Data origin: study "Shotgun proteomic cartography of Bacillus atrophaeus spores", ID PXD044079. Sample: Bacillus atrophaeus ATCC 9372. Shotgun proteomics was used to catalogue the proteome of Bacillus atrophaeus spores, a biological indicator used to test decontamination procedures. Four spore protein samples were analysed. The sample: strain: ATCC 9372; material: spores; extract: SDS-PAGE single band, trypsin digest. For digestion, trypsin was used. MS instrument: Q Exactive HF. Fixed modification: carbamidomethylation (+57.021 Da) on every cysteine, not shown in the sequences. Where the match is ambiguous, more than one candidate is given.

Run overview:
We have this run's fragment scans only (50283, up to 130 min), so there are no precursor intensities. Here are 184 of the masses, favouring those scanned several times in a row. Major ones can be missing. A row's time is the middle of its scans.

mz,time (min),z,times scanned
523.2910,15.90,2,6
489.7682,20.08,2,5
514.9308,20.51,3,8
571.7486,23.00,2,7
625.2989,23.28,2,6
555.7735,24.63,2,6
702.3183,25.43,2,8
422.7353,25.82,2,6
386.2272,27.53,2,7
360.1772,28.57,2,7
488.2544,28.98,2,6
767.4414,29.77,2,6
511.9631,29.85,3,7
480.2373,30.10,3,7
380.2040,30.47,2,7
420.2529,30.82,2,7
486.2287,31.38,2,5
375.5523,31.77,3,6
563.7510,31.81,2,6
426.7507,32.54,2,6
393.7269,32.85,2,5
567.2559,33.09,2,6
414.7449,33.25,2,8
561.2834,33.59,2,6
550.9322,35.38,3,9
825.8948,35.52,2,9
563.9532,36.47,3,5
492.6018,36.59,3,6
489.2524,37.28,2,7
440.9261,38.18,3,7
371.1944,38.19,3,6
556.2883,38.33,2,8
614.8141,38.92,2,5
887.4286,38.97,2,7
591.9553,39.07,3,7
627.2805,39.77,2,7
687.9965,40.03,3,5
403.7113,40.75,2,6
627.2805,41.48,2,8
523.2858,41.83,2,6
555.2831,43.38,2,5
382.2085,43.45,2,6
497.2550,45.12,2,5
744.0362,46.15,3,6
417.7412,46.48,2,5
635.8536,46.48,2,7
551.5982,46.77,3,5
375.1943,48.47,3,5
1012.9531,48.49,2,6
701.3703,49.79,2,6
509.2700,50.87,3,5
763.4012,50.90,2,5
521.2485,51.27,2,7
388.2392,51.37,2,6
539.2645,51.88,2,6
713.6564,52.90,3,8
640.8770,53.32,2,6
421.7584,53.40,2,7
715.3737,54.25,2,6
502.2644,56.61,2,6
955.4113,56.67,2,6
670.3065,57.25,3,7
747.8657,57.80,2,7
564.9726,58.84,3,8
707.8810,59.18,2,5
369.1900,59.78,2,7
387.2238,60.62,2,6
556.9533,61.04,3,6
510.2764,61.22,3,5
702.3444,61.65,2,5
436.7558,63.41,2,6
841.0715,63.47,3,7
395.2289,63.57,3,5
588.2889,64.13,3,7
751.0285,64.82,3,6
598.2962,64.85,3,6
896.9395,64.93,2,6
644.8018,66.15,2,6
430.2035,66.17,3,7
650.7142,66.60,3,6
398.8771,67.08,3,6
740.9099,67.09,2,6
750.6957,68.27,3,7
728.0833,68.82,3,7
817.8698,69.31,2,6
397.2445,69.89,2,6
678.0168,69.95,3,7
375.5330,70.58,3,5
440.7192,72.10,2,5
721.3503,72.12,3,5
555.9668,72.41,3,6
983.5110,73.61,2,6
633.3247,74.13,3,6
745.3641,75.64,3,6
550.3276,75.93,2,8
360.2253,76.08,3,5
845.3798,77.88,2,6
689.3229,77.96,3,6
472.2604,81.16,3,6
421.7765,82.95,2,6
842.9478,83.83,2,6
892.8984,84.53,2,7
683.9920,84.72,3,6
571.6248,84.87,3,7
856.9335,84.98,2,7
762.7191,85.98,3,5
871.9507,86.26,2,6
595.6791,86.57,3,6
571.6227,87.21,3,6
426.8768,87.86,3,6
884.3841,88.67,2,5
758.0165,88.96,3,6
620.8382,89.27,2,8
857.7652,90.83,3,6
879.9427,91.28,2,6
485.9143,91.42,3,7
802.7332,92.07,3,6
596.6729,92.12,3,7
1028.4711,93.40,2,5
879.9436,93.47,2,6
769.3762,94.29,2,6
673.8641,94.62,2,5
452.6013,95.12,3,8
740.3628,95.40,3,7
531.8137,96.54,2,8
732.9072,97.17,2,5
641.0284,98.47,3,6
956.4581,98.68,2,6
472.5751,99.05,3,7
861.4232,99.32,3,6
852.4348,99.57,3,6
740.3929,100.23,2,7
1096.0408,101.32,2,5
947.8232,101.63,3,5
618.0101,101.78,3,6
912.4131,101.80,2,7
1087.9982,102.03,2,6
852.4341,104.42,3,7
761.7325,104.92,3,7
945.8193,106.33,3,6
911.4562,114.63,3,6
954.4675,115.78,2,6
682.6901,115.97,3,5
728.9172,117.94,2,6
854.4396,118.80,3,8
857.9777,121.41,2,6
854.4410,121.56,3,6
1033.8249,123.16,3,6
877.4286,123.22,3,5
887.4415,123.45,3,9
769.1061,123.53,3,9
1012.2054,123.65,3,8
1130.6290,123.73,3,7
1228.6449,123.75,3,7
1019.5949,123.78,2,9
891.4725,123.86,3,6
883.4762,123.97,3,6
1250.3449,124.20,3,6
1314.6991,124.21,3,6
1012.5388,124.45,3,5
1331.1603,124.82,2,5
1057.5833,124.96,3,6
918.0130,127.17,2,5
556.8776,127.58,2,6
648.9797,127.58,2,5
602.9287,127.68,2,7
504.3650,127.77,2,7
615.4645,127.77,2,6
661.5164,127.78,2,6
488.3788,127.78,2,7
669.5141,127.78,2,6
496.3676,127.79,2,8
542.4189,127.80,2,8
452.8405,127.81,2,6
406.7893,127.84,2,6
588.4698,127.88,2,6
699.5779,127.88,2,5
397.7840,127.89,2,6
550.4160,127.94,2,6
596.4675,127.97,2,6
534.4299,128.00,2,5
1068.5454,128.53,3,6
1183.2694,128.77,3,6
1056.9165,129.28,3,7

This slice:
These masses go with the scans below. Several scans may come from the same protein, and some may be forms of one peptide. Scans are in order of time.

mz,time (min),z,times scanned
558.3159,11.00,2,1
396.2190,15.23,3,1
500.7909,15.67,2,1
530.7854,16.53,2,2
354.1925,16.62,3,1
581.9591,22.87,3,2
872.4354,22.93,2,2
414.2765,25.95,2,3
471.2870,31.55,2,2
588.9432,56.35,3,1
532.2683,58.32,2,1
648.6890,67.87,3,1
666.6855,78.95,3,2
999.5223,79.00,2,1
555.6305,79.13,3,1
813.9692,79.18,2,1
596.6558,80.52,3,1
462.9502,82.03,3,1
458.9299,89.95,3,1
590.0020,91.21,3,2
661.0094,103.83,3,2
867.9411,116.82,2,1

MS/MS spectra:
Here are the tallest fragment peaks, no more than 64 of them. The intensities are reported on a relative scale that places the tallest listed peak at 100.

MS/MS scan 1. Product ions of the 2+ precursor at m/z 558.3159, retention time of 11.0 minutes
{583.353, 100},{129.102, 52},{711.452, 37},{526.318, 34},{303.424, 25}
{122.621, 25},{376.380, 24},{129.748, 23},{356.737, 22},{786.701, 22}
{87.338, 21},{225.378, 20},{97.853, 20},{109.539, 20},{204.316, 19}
Fragment annotation: 583.353 (y5) | 711.452 (y6 +K) | 526.318 (parent-64^2)
Shortlist:
1) M[+15.9949]EKKPLTPR: 0.90

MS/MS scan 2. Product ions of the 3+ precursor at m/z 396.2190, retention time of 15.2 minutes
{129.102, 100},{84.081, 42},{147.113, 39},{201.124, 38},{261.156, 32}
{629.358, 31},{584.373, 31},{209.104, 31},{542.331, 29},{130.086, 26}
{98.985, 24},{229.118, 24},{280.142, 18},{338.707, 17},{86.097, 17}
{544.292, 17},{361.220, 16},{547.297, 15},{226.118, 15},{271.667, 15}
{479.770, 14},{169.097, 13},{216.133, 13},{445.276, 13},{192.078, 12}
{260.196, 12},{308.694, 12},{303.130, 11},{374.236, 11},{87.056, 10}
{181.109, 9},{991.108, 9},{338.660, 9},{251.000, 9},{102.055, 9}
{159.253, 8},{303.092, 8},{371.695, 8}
Fragment annotation: 147.113 (y1 +K) | 261.156 (y2 +N) | 374.236 (y3 +L) | 445.276 (y4 +A) | 542.331 (y5 +P) | 271.667 (y5^2) | 629.358 (y6 +S) | 479.770 (y9^2 +NSK) | 544.292 (y10^2 +E) | 229.118 (b2 +VE) | 371.695 (b7^2) | 129.102 (y1-18) | 130.086 (y1-17) | 201.124 (a2) | 169.097 (internal-PA) | 216.133 (internal-SK) | 84.081 (imm(K-17)) | 86.097 (imm(L/I)) | 87.056 (imm(N)) | 102.055 (imm(E))
Shortlist:
1) VENSKSPALNK: 0.99

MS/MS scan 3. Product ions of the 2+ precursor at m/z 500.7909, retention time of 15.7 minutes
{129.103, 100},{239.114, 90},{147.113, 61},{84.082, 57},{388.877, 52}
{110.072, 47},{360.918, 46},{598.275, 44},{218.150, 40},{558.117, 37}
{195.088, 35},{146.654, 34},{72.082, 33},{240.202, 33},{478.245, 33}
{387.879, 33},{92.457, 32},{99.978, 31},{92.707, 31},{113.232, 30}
Fragment annotation: -
Shortlist: no confident match

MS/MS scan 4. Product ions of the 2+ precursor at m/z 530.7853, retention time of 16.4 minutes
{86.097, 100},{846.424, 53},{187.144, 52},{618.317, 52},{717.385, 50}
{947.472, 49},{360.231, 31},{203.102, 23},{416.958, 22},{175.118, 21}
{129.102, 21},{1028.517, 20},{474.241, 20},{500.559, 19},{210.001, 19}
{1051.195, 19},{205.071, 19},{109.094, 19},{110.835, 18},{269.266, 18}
Fragment annotation: 175.118 (y1 +R) | 360.231 (y3 +GK) | 618.317 (y5 +EE) | 717.385 (y6 +V) | 846.424 (y7 +E) | 947.472 (y8 +T) | 474.241 (y8^2) | 187.144 (a2) | 86.097 (imm(L/I))
Shortlist:
1) ITEVEEGKR: 0.99

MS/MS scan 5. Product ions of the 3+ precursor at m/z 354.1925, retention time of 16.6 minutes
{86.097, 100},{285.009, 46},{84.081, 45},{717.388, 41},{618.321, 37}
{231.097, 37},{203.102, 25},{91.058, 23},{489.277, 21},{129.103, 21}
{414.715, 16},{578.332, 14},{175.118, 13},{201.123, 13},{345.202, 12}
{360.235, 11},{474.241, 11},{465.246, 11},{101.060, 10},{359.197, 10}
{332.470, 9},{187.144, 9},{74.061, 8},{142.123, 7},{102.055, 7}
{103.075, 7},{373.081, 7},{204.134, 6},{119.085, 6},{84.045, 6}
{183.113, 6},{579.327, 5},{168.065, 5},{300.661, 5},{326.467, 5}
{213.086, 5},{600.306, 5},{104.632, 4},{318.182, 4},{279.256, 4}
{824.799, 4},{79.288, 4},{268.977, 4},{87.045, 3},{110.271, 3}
The same neutral mass as scan 4, in a different charge state and at about the same time. Shared peaks include that scan's y1, y3, y5, y6 and y8^2.
Fragment annotation: 175.118 (y1 +R) | 360.235 (y3 +GK) | 489.277 (y4 +E) | 618.321 (y5 +E) | 717.388 (y6 +V) | 359.197 (y6^2) | 474.241 (y8^2 +TE) | 600.306 (y5-18) | 300.661 (y5-18^2) | 414.715 (y7-18^2) | 187.144 (a2) | 203.102 (internal-TE-28) | 213.086 (internal-TE-18) | 231.097 (internal-TE) | 74.061 (imm(T)) | 84.045 (imm(E-18)) | 84.081 (imm(K-17)) | 86.097 (imm(L/I)) | 102.055 (imm(E))
Shortlist:
1) ITEVEEGKR: 0.99

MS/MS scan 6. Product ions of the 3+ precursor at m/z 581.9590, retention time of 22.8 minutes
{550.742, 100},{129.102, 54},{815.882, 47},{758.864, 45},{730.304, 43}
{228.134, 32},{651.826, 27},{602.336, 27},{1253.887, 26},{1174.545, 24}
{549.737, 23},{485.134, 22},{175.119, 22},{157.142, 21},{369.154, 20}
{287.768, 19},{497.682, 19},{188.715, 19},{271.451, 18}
Fragment annotation: 175.119 (y1 +R) | 602.336 (y5) | 1174.545 (y10) | 651.826 (y11^2 +K) | 758.864 (y13^2 +DV) | 815.882 (y14^2 +N) | 228.134 (b2 +IN)
Shortlist:
1) INDVKDQAEENANKR: 0.90

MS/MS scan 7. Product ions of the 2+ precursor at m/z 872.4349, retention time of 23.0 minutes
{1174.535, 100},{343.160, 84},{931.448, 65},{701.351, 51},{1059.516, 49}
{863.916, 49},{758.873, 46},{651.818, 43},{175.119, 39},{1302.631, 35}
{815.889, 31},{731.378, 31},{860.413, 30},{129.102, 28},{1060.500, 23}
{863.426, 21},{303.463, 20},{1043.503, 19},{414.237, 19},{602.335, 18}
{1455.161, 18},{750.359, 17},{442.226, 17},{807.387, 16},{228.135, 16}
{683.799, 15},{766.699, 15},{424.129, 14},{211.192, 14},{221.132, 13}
Same neutral mass as scan 6, in a different charge state and at about the same time. Shared peaks include scan 6's b2, y1, y5, y10, y11^2, y13^2 and y14^2.
Fragment annotation: 175.119 (y1 +R) | 602.335 (y5) | 731.378 (y6 +E) | 860.413 (y7 +E) | 931.448 (y8 +A) | 1059.516 (y9 +Q) | 1174.535 (y10 +D) | 1302.631 (y11 +K) | 651.818 (y11^2) | 701.351 (y12^2 +V) | 758.873 (y13^2 +D) | 815.889 (y14^2 +N) | 228.135 (b2 +IN) | 343.160 (b3 +D) | 442.226 (b4 +V) | 750.359 (y13-17^2) | 807.387 (y14-17^2) | 863.426 (parent-18^2) | 863.916 (parent-17^2)
Shortlist:
1) INDVKDQAEENANKR: 0.99

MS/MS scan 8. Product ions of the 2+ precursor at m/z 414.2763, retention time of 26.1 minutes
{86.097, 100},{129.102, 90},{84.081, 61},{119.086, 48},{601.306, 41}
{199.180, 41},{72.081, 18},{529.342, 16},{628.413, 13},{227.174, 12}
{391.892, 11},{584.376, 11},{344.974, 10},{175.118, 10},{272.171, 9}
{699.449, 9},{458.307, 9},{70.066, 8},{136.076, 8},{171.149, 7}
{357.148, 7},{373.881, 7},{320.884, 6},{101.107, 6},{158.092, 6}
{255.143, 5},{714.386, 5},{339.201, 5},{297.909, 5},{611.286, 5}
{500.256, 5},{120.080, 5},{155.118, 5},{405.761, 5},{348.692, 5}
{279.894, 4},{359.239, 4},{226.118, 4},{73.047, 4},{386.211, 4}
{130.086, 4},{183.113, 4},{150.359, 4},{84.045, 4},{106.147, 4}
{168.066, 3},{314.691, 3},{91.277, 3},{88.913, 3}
Fragment annotation: 175.118 (y1 +R) | 359.239 (y3 +AL) | 458.307 (y4 +V) | 529.342 (y5 +A) | 628.413 (y6 +V) | 699.449 (y7 +A) | 158.092 (y1-17) | 183.113 (b2-17) | 101.107 (a1) | 405.761 (parent-17^2) | 72.081 (imm(V)) | 84.081 (imm(K-17)) | 86.097 (imm(L/I))
Shortlist:
1) KAVAVALR: 0.99
Probably co-isolated: LLTNNPR (2+, m/z 414.24): 227.174 (b2) | 272.171 (y2) | 386.211 (y3) | 500.256 (y4) | 601.306 (y5) | 714.386 (y6)

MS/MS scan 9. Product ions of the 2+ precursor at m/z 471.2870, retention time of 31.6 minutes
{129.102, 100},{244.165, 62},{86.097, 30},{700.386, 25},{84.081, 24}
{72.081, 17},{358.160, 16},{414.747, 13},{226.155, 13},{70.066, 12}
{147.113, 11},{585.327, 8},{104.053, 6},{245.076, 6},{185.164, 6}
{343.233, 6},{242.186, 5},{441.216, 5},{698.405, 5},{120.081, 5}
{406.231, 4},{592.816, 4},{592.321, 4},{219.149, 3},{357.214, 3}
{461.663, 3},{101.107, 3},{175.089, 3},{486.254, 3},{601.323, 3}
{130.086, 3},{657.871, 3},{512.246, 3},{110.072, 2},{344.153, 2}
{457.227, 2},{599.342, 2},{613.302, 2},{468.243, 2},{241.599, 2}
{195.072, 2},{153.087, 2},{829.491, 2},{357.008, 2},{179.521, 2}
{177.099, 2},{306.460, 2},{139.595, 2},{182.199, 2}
Fragment annotation: 147.113 (y1 +K) | 244.165 (y2 +P) | 343.233 (y3 +V) | 700.386 (y6 +DEI) | 414.747 (y7^2 +K) | 242.186 (b2 +LK) | 357.214 (b3 +D) | 486.254 (b4 +E) | 599.342 (b5 +I) | 698.405 (b6 +V) | 129.102 (y1-18) | 130.086 (y1-17) | 226.155 (y2-18) | 406.231 (y7-17^2) | 468.243 (b4-18) | 245.076 (internal-DE) | 358.160 (internal-DEI) | 457.227 (internal-DEIV) | 70.066 (imm(P)) | 72.081 (imm(V)) | 84.081 (imm(K-17)) | 86.097 (imm(L/I)) | 101.107 (imm(K))
Shortlist:
1) LKDEIVPK: 0.75
2) IKDELVPK: 0.25
The sequence fits with Ile and with Leu.

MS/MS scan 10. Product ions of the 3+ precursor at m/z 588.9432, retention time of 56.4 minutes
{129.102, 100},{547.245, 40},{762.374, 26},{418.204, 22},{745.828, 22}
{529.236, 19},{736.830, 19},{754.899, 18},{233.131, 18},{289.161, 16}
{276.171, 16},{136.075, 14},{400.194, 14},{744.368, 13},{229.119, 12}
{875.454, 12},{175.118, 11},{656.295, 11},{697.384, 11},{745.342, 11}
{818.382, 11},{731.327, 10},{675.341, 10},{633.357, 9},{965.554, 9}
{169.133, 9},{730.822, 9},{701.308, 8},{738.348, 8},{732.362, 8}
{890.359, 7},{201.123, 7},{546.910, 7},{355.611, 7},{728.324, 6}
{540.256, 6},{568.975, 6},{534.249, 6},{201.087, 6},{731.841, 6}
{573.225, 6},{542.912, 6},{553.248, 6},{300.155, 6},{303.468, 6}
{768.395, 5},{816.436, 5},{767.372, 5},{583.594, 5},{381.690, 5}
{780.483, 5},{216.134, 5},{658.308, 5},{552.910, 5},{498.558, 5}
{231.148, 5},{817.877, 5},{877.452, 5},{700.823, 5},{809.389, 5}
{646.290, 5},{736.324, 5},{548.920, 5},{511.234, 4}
Fragment annotation: 175.118 (y1 +R) | 675.341 (b5) | 658.308 (b5-17)
Shortlist:
1) MKTWQDSEFDHKGR: 0.35

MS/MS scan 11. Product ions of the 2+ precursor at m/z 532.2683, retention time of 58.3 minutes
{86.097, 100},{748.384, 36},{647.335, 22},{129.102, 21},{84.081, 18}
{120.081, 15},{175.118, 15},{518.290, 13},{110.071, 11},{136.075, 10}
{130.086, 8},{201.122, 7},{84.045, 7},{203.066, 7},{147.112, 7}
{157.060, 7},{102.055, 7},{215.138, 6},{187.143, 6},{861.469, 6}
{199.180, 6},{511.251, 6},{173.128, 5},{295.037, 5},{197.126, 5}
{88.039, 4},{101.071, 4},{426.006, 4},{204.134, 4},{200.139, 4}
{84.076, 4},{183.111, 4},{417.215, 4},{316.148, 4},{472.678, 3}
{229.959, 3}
Fragment annotation: 175.118 (y1 +R) | 518.290 (y4 +EIT) | 647.335 (y5 +E) | 748.384 (y6 +T) | 861.469 (y7 +I) | 203.066 (b2 +SD) | 316.148 (b3 +I) | 187.143 (internal-IT-28) | 197.126 (internal-IT-18) | 215.138 (internal-IT) | 84.045 (imm(E-18)) | 86.097 (imm(L/I)) | 88.039 (imm(D)) | 102.055 (imm(E))
Shortlist:
1) SDITEEITR: 0.99

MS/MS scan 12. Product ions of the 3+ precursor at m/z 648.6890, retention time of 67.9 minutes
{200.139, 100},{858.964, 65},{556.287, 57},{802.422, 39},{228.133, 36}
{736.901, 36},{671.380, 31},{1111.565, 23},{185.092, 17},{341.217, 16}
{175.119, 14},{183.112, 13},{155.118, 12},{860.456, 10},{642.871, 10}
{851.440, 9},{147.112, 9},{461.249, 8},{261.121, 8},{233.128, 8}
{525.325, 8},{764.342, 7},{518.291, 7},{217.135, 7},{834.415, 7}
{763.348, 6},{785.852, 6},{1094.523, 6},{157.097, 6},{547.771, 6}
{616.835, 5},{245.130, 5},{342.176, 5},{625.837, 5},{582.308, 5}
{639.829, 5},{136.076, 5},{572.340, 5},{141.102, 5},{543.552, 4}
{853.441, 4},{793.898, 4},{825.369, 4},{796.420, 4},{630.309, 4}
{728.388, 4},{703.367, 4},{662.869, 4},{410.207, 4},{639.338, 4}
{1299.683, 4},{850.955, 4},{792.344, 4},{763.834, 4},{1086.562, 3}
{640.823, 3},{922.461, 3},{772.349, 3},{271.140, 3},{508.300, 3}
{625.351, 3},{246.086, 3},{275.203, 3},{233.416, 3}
Fragment annotation: 175.119 (y1 +R) | 642.871 (y12^2) | 671.380 (y13^2 +G) | 736.901 (y14^2 +M) | 802.422 (y15^2 +M) | 858.964 (y16^2 +L) | 228.133 (b2 +NI) | 341.217 (b3 +L) | 662.869 (y13-17^2) | 728.388 (y14-17^2) | 200.139 (a2) | 157.097 (internal-GV) | 217.135 (internal-LM-28) | 245.130 (internal-LM)
Shortlist:
1) NILMMGPTGVGKTEIARR: 0.90

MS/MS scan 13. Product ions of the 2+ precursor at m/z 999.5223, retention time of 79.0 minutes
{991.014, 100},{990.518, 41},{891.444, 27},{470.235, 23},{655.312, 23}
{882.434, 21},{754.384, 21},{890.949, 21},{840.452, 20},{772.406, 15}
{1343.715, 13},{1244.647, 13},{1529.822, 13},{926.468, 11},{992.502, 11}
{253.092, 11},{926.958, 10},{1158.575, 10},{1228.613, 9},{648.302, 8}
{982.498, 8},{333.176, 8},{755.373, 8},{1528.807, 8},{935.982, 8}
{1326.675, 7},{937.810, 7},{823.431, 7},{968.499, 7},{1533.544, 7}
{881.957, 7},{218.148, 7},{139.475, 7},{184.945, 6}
Fragment annotation: 218.148 (y2 +AK) | 333.176 (y3 +D) | 470.235 (y4 +H) | 655.312 (y6 +GQ) | 754.384 (y7 +V) | 1158.575 (y10 +QYI) | 840.452 (b7) | 968.499 (b8 +Q) | 1244.647 (b10 +YI) | 1343.715 (b11 +V) | 1528.807 (b13 +GQ) | 890.949 (b15^2 +HD) | 926.468 (b16^2 +A) | 926.958 (y16-17^2) | 823.431 (b7-17) | 1326.675 (b11-17) | 881.957 (b15-18^2) | 882.434 (b15-17^2) | 990.518 (parent-18^2) | 991.014 (parent-17^2) | 253.092 (internal-HD) | 891.444 (b15^2 iso1) | 1529.822 (b13 iso1)
Shortlist:
1) QIVDRLDQYIVGQHDAK: 0.99

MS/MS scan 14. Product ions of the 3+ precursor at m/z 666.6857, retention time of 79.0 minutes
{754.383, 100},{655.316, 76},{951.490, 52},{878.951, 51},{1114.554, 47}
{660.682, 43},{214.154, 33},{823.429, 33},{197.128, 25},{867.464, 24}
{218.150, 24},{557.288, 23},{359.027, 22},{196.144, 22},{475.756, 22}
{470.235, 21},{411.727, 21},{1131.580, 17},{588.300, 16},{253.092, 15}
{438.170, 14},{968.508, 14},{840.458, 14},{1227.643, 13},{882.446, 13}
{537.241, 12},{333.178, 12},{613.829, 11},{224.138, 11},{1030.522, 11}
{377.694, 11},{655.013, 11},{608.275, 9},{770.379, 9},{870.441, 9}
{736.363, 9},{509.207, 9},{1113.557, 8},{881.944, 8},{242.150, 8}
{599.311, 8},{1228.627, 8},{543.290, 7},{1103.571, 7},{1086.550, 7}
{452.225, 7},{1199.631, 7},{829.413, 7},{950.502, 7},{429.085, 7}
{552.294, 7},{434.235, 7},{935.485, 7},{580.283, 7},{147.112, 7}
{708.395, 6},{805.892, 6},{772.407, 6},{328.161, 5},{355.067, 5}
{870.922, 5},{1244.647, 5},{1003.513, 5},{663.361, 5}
Same neutral mass as scan 13, in a different charge state and at about the same time. The peaks in common include scan 13's b7, b8, b10, y2, y3, y4, y6 and y7.
Fragment annotation: 147.112 (y1 +K) | 218.150 (y2 +A) | 333.178 (y3 +D) | 470.235 (y4 +H) | 655.316 (y6 +GQ) | 328.161 (y6^2) | 754.383 (y7 +V) | 377.694 (y7^2) | 867.464 (y8 +I) | 434.235 (y8^2) | 1030.522 (y9 +Y) | 829.413 (y14^2) | 878.951 (y15^2 +V) | 935.485 (y16^2 +I) | 242.150 (b2 +QI) | 840.458 (b7) | 968.508 (b8 +Q) | 1131.580 (b9 +Y) | 1244.647 (b10 +I) | 452.225 (y4-18) | 580.283 (y5-18) | 736.363 (y7-18) | 870.441 (y15-17^2) | 224.138 (b2-18) | 708.395 (b6-17) | 823.429 (b7-17) | 411.727 (b7-18^2) | 950.502 (b8-18) | 951.490 (b8-17) | 475.756 (b8-18^2) | 1113.557 (b9-18) | 1114.554 (b9-17) | 557.288 (b9-18^2) | 1227.643 (b10-17) | 613.829 (b10-18^2) | 663.361 (b11-18^2) | 881.944 (b15-18^2) | 882.446 (b15-17^2) | 214.154 (a2) | 660.682 (parent-18^3) | 253.092 (internal-HD) | 438.170 (internal-GQHD)
Shortlist:
1) QIVDRLDQYIVGQHDAK: 0.99

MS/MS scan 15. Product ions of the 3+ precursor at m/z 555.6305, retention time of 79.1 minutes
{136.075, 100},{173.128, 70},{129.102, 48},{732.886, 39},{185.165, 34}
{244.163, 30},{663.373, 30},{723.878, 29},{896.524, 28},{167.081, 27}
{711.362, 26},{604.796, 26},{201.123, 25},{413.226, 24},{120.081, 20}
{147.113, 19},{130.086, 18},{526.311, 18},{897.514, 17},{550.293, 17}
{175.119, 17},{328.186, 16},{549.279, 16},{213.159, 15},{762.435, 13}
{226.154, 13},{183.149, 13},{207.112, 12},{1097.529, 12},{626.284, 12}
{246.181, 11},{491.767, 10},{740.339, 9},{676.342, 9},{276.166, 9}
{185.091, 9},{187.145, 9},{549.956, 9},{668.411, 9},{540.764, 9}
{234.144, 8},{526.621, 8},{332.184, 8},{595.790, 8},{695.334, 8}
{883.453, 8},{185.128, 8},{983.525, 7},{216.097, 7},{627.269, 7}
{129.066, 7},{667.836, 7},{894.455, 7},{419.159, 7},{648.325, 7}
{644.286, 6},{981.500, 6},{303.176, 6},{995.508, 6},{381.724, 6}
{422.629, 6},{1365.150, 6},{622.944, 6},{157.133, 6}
Fragment annotation: 147.113 (y1 +K) | 244.163 (y2 +P) | 676.342 (y11^2) | 732.886 (y12^2 +L) | 526.621 (y13^3 +L) | 201.123 (b2 +SL) | 540.764 (b9^2) | 711.362 (b12^2 +EIV) | 129.102 (y1-18) | 130.086 (y1-17) | 226.154 (y2-18) | 723.878 (y12-18^2) | 173.128 (a2) | 549.956 (parent-17^3) | 550.293 (parent-17^3 iso1)
Shortlist:
1) SLLDEKLKDEIVPK with a calcium ion in place of two protons (+37.947 Da); the site is not settled: 0.40

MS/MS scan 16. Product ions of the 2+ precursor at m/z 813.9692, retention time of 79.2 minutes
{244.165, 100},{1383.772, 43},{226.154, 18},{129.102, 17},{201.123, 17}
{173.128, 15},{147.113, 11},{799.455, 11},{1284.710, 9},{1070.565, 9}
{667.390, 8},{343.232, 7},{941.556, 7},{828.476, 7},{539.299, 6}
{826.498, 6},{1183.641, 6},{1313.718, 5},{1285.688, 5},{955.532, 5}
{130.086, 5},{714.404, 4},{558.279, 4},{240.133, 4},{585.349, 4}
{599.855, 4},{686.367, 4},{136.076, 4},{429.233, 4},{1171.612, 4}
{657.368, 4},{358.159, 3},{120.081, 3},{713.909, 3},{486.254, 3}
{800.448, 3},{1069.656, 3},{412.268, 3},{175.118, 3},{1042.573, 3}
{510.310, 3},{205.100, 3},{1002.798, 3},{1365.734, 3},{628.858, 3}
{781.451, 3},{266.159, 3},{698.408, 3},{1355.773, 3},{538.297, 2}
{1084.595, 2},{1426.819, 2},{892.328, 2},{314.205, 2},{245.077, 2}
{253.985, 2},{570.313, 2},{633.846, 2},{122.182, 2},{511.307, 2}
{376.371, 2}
Fragment annotation: 147.113 (y1 +K) | 244.165 (y2 +P) | 343.232 (y3 +V) | 828.476 (y7) | 941.556 (y8 +L) | 1069.656 (y9 +K) | 599.855 (y10^2 +E) | 1313.718 (y11 +D) | 657.368 (y11^2) | 1426.819 (y12 +L) | 713.909 (y12^2) | 201.123 (b2 +SL) | 314.205 (b3 +L) | 429.233 (b4 +D) | 558.279 (b5 +E) | 686.367 (b6 +K) | 799.455 (b7 +L) | 1042.573 (b9 +KD) | 1171.612 (b10 +E) | 1284.710 (b11 +I) | 1383.772 (b12 +V) | 129.102 (y1-18) | 130.086 (y1-17) | 226.154 (y2-18) | 781.451 (b7-18) | 633.846 (b11-18^2) | 173.128 (a2) | 1355.773 (a12) | 245.077 (internal-DE) | 358.159 (internal-LDE) | 486.254 (internal-LDEK)
Shortlist:
1) SLLDEKLKDEIVPK: 0.99

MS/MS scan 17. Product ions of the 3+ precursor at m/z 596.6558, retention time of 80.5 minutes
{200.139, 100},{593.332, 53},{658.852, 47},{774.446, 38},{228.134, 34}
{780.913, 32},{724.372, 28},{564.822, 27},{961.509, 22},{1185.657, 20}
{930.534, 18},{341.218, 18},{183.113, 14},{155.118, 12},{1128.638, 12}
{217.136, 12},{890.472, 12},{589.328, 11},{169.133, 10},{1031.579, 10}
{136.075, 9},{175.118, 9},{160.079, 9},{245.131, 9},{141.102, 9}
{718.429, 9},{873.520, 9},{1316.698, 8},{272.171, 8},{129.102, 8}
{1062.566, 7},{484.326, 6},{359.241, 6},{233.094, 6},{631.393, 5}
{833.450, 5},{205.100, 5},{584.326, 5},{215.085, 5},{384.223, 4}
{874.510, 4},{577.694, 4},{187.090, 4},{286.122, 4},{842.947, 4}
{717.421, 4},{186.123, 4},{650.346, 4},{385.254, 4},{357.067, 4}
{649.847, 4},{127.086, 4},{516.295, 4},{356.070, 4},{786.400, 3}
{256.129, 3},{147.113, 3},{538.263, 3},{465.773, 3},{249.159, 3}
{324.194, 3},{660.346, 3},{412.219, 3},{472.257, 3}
Compared with scan 12, the neutral mass is about 156.10 Da lighter. Recurring here: that scan's b2, b3 and y1. Shifted by that mass, divided by the ion's charge: that scan's y12^2 to 564.822 (y11^2 here), y13^2 to 593.332 (y12^2 here), y14^2 to 658.852 (y13^2 here), y15^2 to 724.372 (y14^2 here), y16^2 to 780.913 (y15^2 here).
Fragment annotation: 175.118 (y1 +R) | 359.241 (y3 +IA) | 589.328 (y5 +TE) | 717.421 (y6 +K) | 774.446 (y7 +G) | 873.520 (y8 +V) | 930.534 (y9 +G) | 465.773 (y9^2) | 1031.579 (y10 +T) | 516.295 (y10^2) | 1128.638 (y11 +P) | 564.822 (y11^2) | 1185.657 (y12 +G) | 593.332 (y12^2) | 1316.698 (y13 +M) | 658.852 (y13^2) | 724.372 (y14^2 +M) | 780.913 (y15^2 +L) | 228.134 (b2 +NI) | 341.218 (b3 +L) | 472.257 (b4 +M) | 584.326 (y12-18^2) | 649.847 (y13-18^2) | 324.194 (b3-17) | 200.139 (a2) | 186.123 (internal-GK) | 217.136 (internal-LM-28) | 245.131 (internal-LM) | 256.129 (internal-GPT) | 286.122 (internal-MGP) | 412.219 (internal-PTGVG) | 650.346 (y13-18^2 iso1)
Shortlist:
1) NILMMGPTGVGKTEIAR: 0.99

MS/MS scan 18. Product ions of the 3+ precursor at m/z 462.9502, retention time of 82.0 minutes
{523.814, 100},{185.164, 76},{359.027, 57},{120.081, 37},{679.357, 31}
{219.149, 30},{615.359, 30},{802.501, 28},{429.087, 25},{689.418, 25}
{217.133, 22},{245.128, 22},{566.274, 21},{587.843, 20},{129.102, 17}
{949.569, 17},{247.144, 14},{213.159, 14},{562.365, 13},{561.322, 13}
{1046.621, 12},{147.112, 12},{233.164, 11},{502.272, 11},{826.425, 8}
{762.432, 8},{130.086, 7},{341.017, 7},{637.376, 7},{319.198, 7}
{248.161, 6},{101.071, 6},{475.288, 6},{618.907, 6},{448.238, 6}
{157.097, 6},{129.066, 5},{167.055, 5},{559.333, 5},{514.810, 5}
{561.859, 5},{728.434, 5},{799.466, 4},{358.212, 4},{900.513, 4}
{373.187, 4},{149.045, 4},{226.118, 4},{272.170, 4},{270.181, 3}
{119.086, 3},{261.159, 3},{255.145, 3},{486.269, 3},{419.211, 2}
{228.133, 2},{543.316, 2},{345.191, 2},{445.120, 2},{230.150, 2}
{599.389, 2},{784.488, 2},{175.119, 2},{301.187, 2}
Fragment annotation: 147.112 (y1 +K) | 248.161 (y2 +T) | 319.198 (y3 +A) | 448.238 (y4 +E) | 561.322 (y5 +I) | 689.418 (y6 +K) | 802.501 (y7 +I) | 949.569 (y8 +F) | 475.288 (y8^2) | 1046.621 (y9 +P) | 523.814 (y9^2) | 559.333 (y10^2 +A) | 587.843 (y11^2 +G) | 637.376 (y12^2 +V) | 213.159 (b2 +LV) | 270.181 (b3 +G) | 129.102 (y1-18) | 130.086 (y1-17) | 230.150 (y2-18) | 301.187 (y3-18) | 543.316 (y5-18) | 784.488 (y7-18) | 514.810 (y9-18^2) | 185.164 (a2) | 101.071 (internal-GA-28) | 129.066 (internal-GA) | 157.097 (internal-VG) | 217.133 (internal-PF-28) | 226.118 (internal-GAP) | 228.133 (internal-VGA) | 233.164 (internal-FI-28) | 245.128 (internal-PF) | 261.159 (internal-FI) | 358.212 (internal-PFI) | 373.187 (internal-GAPF) | 599.389 (internal-PFIKI) | 728.434 (internal-PFIKIE) | 120.081 (imm(F))
Shortlist:
1) LVGAPFIKIEATK: 0.99

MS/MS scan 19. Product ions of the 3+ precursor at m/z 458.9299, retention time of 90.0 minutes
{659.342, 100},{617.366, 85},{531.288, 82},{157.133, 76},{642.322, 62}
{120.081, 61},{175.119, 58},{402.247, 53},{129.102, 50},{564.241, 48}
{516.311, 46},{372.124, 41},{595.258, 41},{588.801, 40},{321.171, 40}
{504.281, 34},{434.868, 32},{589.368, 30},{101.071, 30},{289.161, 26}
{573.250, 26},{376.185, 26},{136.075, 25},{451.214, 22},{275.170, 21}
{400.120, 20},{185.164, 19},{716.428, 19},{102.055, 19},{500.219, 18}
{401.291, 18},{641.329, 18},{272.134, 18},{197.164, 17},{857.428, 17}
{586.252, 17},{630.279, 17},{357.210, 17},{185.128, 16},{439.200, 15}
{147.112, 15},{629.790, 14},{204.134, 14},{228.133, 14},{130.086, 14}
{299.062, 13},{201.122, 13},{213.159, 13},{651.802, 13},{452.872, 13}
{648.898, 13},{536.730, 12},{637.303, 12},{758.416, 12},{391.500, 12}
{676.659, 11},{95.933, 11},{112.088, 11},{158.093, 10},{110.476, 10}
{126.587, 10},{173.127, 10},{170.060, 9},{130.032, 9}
Fragment annotation: 175.119 (y1 +R) | 289.161 (y2 +N) | 402.247 (y3 +L) | 531.288 (y4 +E) | 659.342 (y5 +Q) | 758.416 (y6 +V) | 357.210 (b3 +KLD) | 504.281 (b4 +F) | 617.366 (b5 +L) | 716.428 (b6 +V) | 158.093 (y1-17) | 272.134 (y2-17) | 641.329 (y5-18) | 642.322 (y5-17) | 321.171 (y5-18^2) | 589.368 (a5) | 185.164 (internal-LV-28) | 213.159 (internal-LV) | 228.133 (internal-VQ) | 376.185 (internal-LDF) | 101.071 (imm(Q)) | 102.055 (imm(E)) | 112.088 (imm(R-17)) | 120.081 (imm(F))
Shortlist:
1) KLDFLVQELNR: 0.99

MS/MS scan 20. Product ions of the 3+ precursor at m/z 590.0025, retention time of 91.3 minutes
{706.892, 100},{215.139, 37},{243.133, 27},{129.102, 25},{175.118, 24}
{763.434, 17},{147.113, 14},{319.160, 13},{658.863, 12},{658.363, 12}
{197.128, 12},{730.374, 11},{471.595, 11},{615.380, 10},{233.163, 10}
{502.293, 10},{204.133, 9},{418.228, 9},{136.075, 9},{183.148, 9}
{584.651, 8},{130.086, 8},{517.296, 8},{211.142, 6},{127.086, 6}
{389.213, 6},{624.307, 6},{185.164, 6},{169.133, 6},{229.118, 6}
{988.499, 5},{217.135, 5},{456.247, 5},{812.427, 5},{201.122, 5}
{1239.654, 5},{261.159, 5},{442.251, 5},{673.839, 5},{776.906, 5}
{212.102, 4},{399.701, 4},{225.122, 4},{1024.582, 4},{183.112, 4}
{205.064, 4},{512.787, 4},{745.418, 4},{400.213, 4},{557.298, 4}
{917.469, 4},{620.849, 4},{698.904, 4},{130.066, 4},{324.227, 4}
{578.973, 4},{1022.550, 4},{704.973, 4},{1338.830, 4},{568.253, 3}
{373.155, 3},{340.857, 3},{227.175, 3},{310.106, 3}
Fragment annotation: 175.118 (y1 +R) | 389.213 (y3 +VD) | 502.293 (y4 +L) | 615.380 (y5 +L) | 658.363 (y10^2) | 706.892 (y11^2 +P) | 471.595 (y11^3) | 763.434 (y12^2 +I) | 243.133 (b2 +EI) | 745.418 (y6-17) | 225.122 (b2-18) | 215.139 (a2) | 183.148 (internal-IP-28) | 211.142 (internal-IP) | 227.175 (internal-II) | 233.163 (internal-FL-28) | 261.159 (internal-FL) | 324.227 (internal-IIP) | 136.075 (imm(Y)) | 658.863 (y10^2 iso1)
Shortlist:
1) EIIPHRYPFLLVDR: 0.99

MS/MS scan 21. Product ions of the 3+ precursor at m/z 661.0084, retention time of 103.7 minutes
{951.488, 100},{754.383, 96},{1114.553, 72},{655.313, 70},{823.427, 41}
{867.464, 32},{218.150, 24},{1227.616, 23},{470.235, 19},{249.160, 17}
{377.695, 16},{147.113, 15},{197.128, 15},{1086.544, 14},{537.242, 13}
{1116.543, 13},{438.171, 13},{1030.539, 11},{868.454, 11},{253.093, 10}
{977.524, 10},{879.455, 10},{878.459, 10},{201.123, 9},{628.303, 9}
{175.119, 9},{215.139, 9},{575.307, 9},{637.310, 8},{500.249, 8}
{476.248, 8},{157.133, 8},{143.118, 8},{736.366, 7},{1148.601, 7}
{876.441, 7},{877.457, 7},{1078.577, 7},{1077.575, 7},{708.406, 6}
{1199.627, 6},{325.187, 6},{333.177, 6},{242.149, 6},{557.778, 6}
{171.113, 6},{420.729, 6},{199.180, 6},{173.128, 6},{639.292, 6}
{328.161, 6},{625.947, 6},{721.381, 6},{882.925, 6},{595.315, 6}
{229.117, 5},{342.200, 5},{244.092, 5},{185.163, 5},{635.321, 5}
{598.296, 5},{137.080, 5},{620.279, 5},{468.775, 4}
Relative to scan 13, this peptide measures about 17.03 Da lighter. Recurring here: that scan's y2, y3, y4, y6 and y7. Shifted by that mass: scan 13's b7 to 823.427, b8 to 951.488.
Fragment annotation: 147.113 (y1 +K) | 218.150 (y2 +A) | 333.177 (y3 +D) | 470.235 (y4 +H) | 598.296 (y5 +Q) | 655.313 (y6 +G) | 328.161 (y6^2) | 754.383 (y7 +V) | 377.695 (y7^2) | 867.464 (y8 +I) | 1030.539 (y9 +Y) | 637.310 (y11^2 +DQ) | 595.315 (b5) | 708.406 (b6 +L) | 823.427 (b7 +D) | 951.488 (b8 +Q) | 476.248 (b8^2) | 1114.553 (b9 +Y) | 557.778 (b9^2) | 201.123 (y2-17) | 736.366 (y7-18) | 628.303 (y11-18^2) | 197.128 (a2) | 229.117 (internal-LD) | 244.092 (internal-DQ) | 253.093 (internal-HD) | 438.171 (internal-GQHD) | 500.249 (internal-DRLD)
Shortlist:
1) [-17.0265]-QIVDRLDQYIVGQHDAK: 0.99

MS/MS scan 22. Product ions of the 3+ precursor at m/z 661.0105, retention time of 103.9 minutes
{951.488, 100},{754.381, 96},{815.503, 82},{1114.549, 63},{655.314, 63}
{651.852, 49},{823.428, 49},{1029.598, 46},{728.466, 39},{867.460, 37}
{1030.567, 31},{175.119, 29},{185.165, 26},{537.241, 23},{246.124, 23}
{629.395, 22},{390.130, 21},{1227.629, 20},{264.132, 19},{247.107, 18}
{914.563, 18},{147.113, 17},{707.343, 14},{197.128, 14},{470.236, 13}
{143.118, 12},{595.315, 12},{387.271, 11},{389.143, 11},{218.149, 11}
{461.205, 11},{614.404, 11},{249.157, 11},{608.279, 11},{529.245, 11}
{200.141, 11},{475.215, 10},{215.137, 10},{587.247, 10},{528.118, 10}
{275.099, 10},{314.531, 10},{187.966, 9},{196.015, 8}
The same precursor as scan 21 and at about the same time. Shared peaks include that scan's b8, b9, y1, y2, y4, y6, y7 and y8.
Fragment annotation: 147.113 (y1 +K) | 218.149 (y2 +A) | 470.236 (y4 +HD) | 655.314 (y6 +GQ) | 754.381 (y7 +V) | 867.460 (y8 +I) | 595.315 (b5) | 823.428 (b7 +LD) | 951.488 (b8 +Q) | 1114.549 (b9 +Y) | 1227.629 (b10 +I) | 197.128 (a2)
Shortlist:
1) [-17.0265]-QIVDRLDQYIVGQHDAK: 0.99

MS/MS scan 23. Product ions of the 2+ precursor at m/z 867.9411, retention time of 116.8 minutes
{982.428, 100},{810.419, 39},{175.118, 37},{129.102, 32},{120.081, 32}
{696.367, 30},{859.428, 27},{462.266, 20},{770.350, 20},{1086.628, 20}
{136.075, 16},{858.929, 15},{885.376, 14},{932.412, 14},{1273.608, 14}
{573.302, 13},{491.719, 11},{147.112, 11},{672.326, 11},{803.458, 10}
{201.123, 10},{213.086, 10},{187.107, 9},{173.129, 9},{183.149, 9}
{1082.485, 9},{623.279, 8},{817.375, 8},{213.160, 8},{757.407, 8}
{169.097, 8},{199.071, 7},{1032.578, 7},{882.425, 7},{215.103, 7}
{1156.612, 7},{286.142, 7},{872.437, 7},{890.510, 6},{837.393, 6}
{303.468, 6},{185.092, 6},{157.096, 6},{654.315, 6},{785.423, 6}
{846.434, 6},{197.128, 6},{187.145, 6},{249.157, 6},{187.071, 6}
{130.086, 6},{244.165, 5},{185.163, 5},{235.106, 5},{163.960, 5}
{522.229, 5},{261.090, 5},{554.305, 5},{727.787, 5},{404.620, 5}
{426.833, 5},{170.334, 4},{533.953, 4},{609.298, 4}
Fragment annotation: 175.118 (y1 +R) | 462.266 (y4 +TSV) | 803.458 (y7 +LVE) | 696.367 (y12^2) | 810.419 (y14^2 +VE) | 215.103 (b2 +DV) | 932.412 (b8) | 1273.608 (b11 +LVE) | 573.302 (y5-18) | 187.107 (a2) | 858.929 (parent-18^2) | 859.428 (parent-17^2)
Shortlist:
1) DVESMVRDLVETSVR: 0.99

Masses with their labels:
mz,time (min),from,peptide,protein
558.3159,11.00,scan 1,M[+15.9949]EKKPLTPR,hslU
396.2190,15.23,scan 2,VENSKSPALNK,rpsL
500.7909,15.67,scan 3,unknown,-
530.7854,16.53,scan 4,ITEVEEGKR,fabZ
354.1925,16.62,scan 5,ITEVEEGKR,fabZ
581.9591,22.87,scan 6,INDVKDQAEENANKR,hslU
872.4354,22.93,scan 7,INDVKDQAEENANKR,hslU
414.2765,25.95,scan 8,KAVAVALR,hslU
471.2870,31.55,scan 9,LKDEIVPK (I or L uncertain),hslU
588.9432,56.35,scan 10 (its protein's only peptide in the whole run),MKTWQDSEFDHKGR (only a guess),"Uncharacterized protein (A0ABN3Z9E6), if the peptide is right (rests on one peptide)"
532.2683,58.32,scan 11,SDITEEITR,YicC family protein (A0ABN3Z9C6)
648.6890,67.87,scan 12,NILMMGPTGVGKTEIARR,hslU
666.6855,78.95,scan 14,QIVDRLDQYIVGQHDAK,hslU
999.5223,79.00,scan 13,QIVDRLDQYIVGQHDAK,hslU
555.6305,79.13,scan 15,SLLDEKLKDEIVPK with a calcium ion in place of two protons (+37.947 Da); the site is not settled (only a guess),"hslU, if the peptide is right"
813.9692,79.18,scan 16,SLLDEKLKDEIVPK,hslU
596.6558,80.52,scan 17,NILMMGPTGVGKTEIAR,hslU
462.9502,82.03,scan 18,LVGAPFIKIEATK,hslU
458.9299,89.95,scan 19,KLDFLVQELNR,YicC family protein (A0ABN3Z9C6)
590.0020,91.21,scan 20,EIIPHRYPFLLVDR,fabZ
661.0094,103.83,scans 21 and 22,[-17.0265]-QIVDRLDQYIVGQHDAK,hslU
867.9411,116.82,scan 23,DVESMVRDLVETSVR,hslU

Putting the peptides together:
- Scans 1, 6, 7, 8, 9, 12, 13, 14, 16, 17, 18, 21, 22 and 23: 10 peptides of ATP-dependent protease ATPase subunit HslU (hslU, A0ABM5LW89). These scans cover residues 1-34, 40-71, 75-87, 97-111 and 118-132 of its 467 residues. Scan 15 may belong here too.
- Scans 4, 5 and 20: 2 peptides of 3-hydroxyacyl-[acyl-carrier-protein] dehydratase FabZ (fabZ, A0ABM5M211). These scans cover residues 9-31 of its 144 residues.
- Scans 11 and 19: 2 peptides of YicC family protein (BATR1942_05625, A0ABN3Z9C6). These scans cover residues 216-224 and 245-255 of its 291 residues.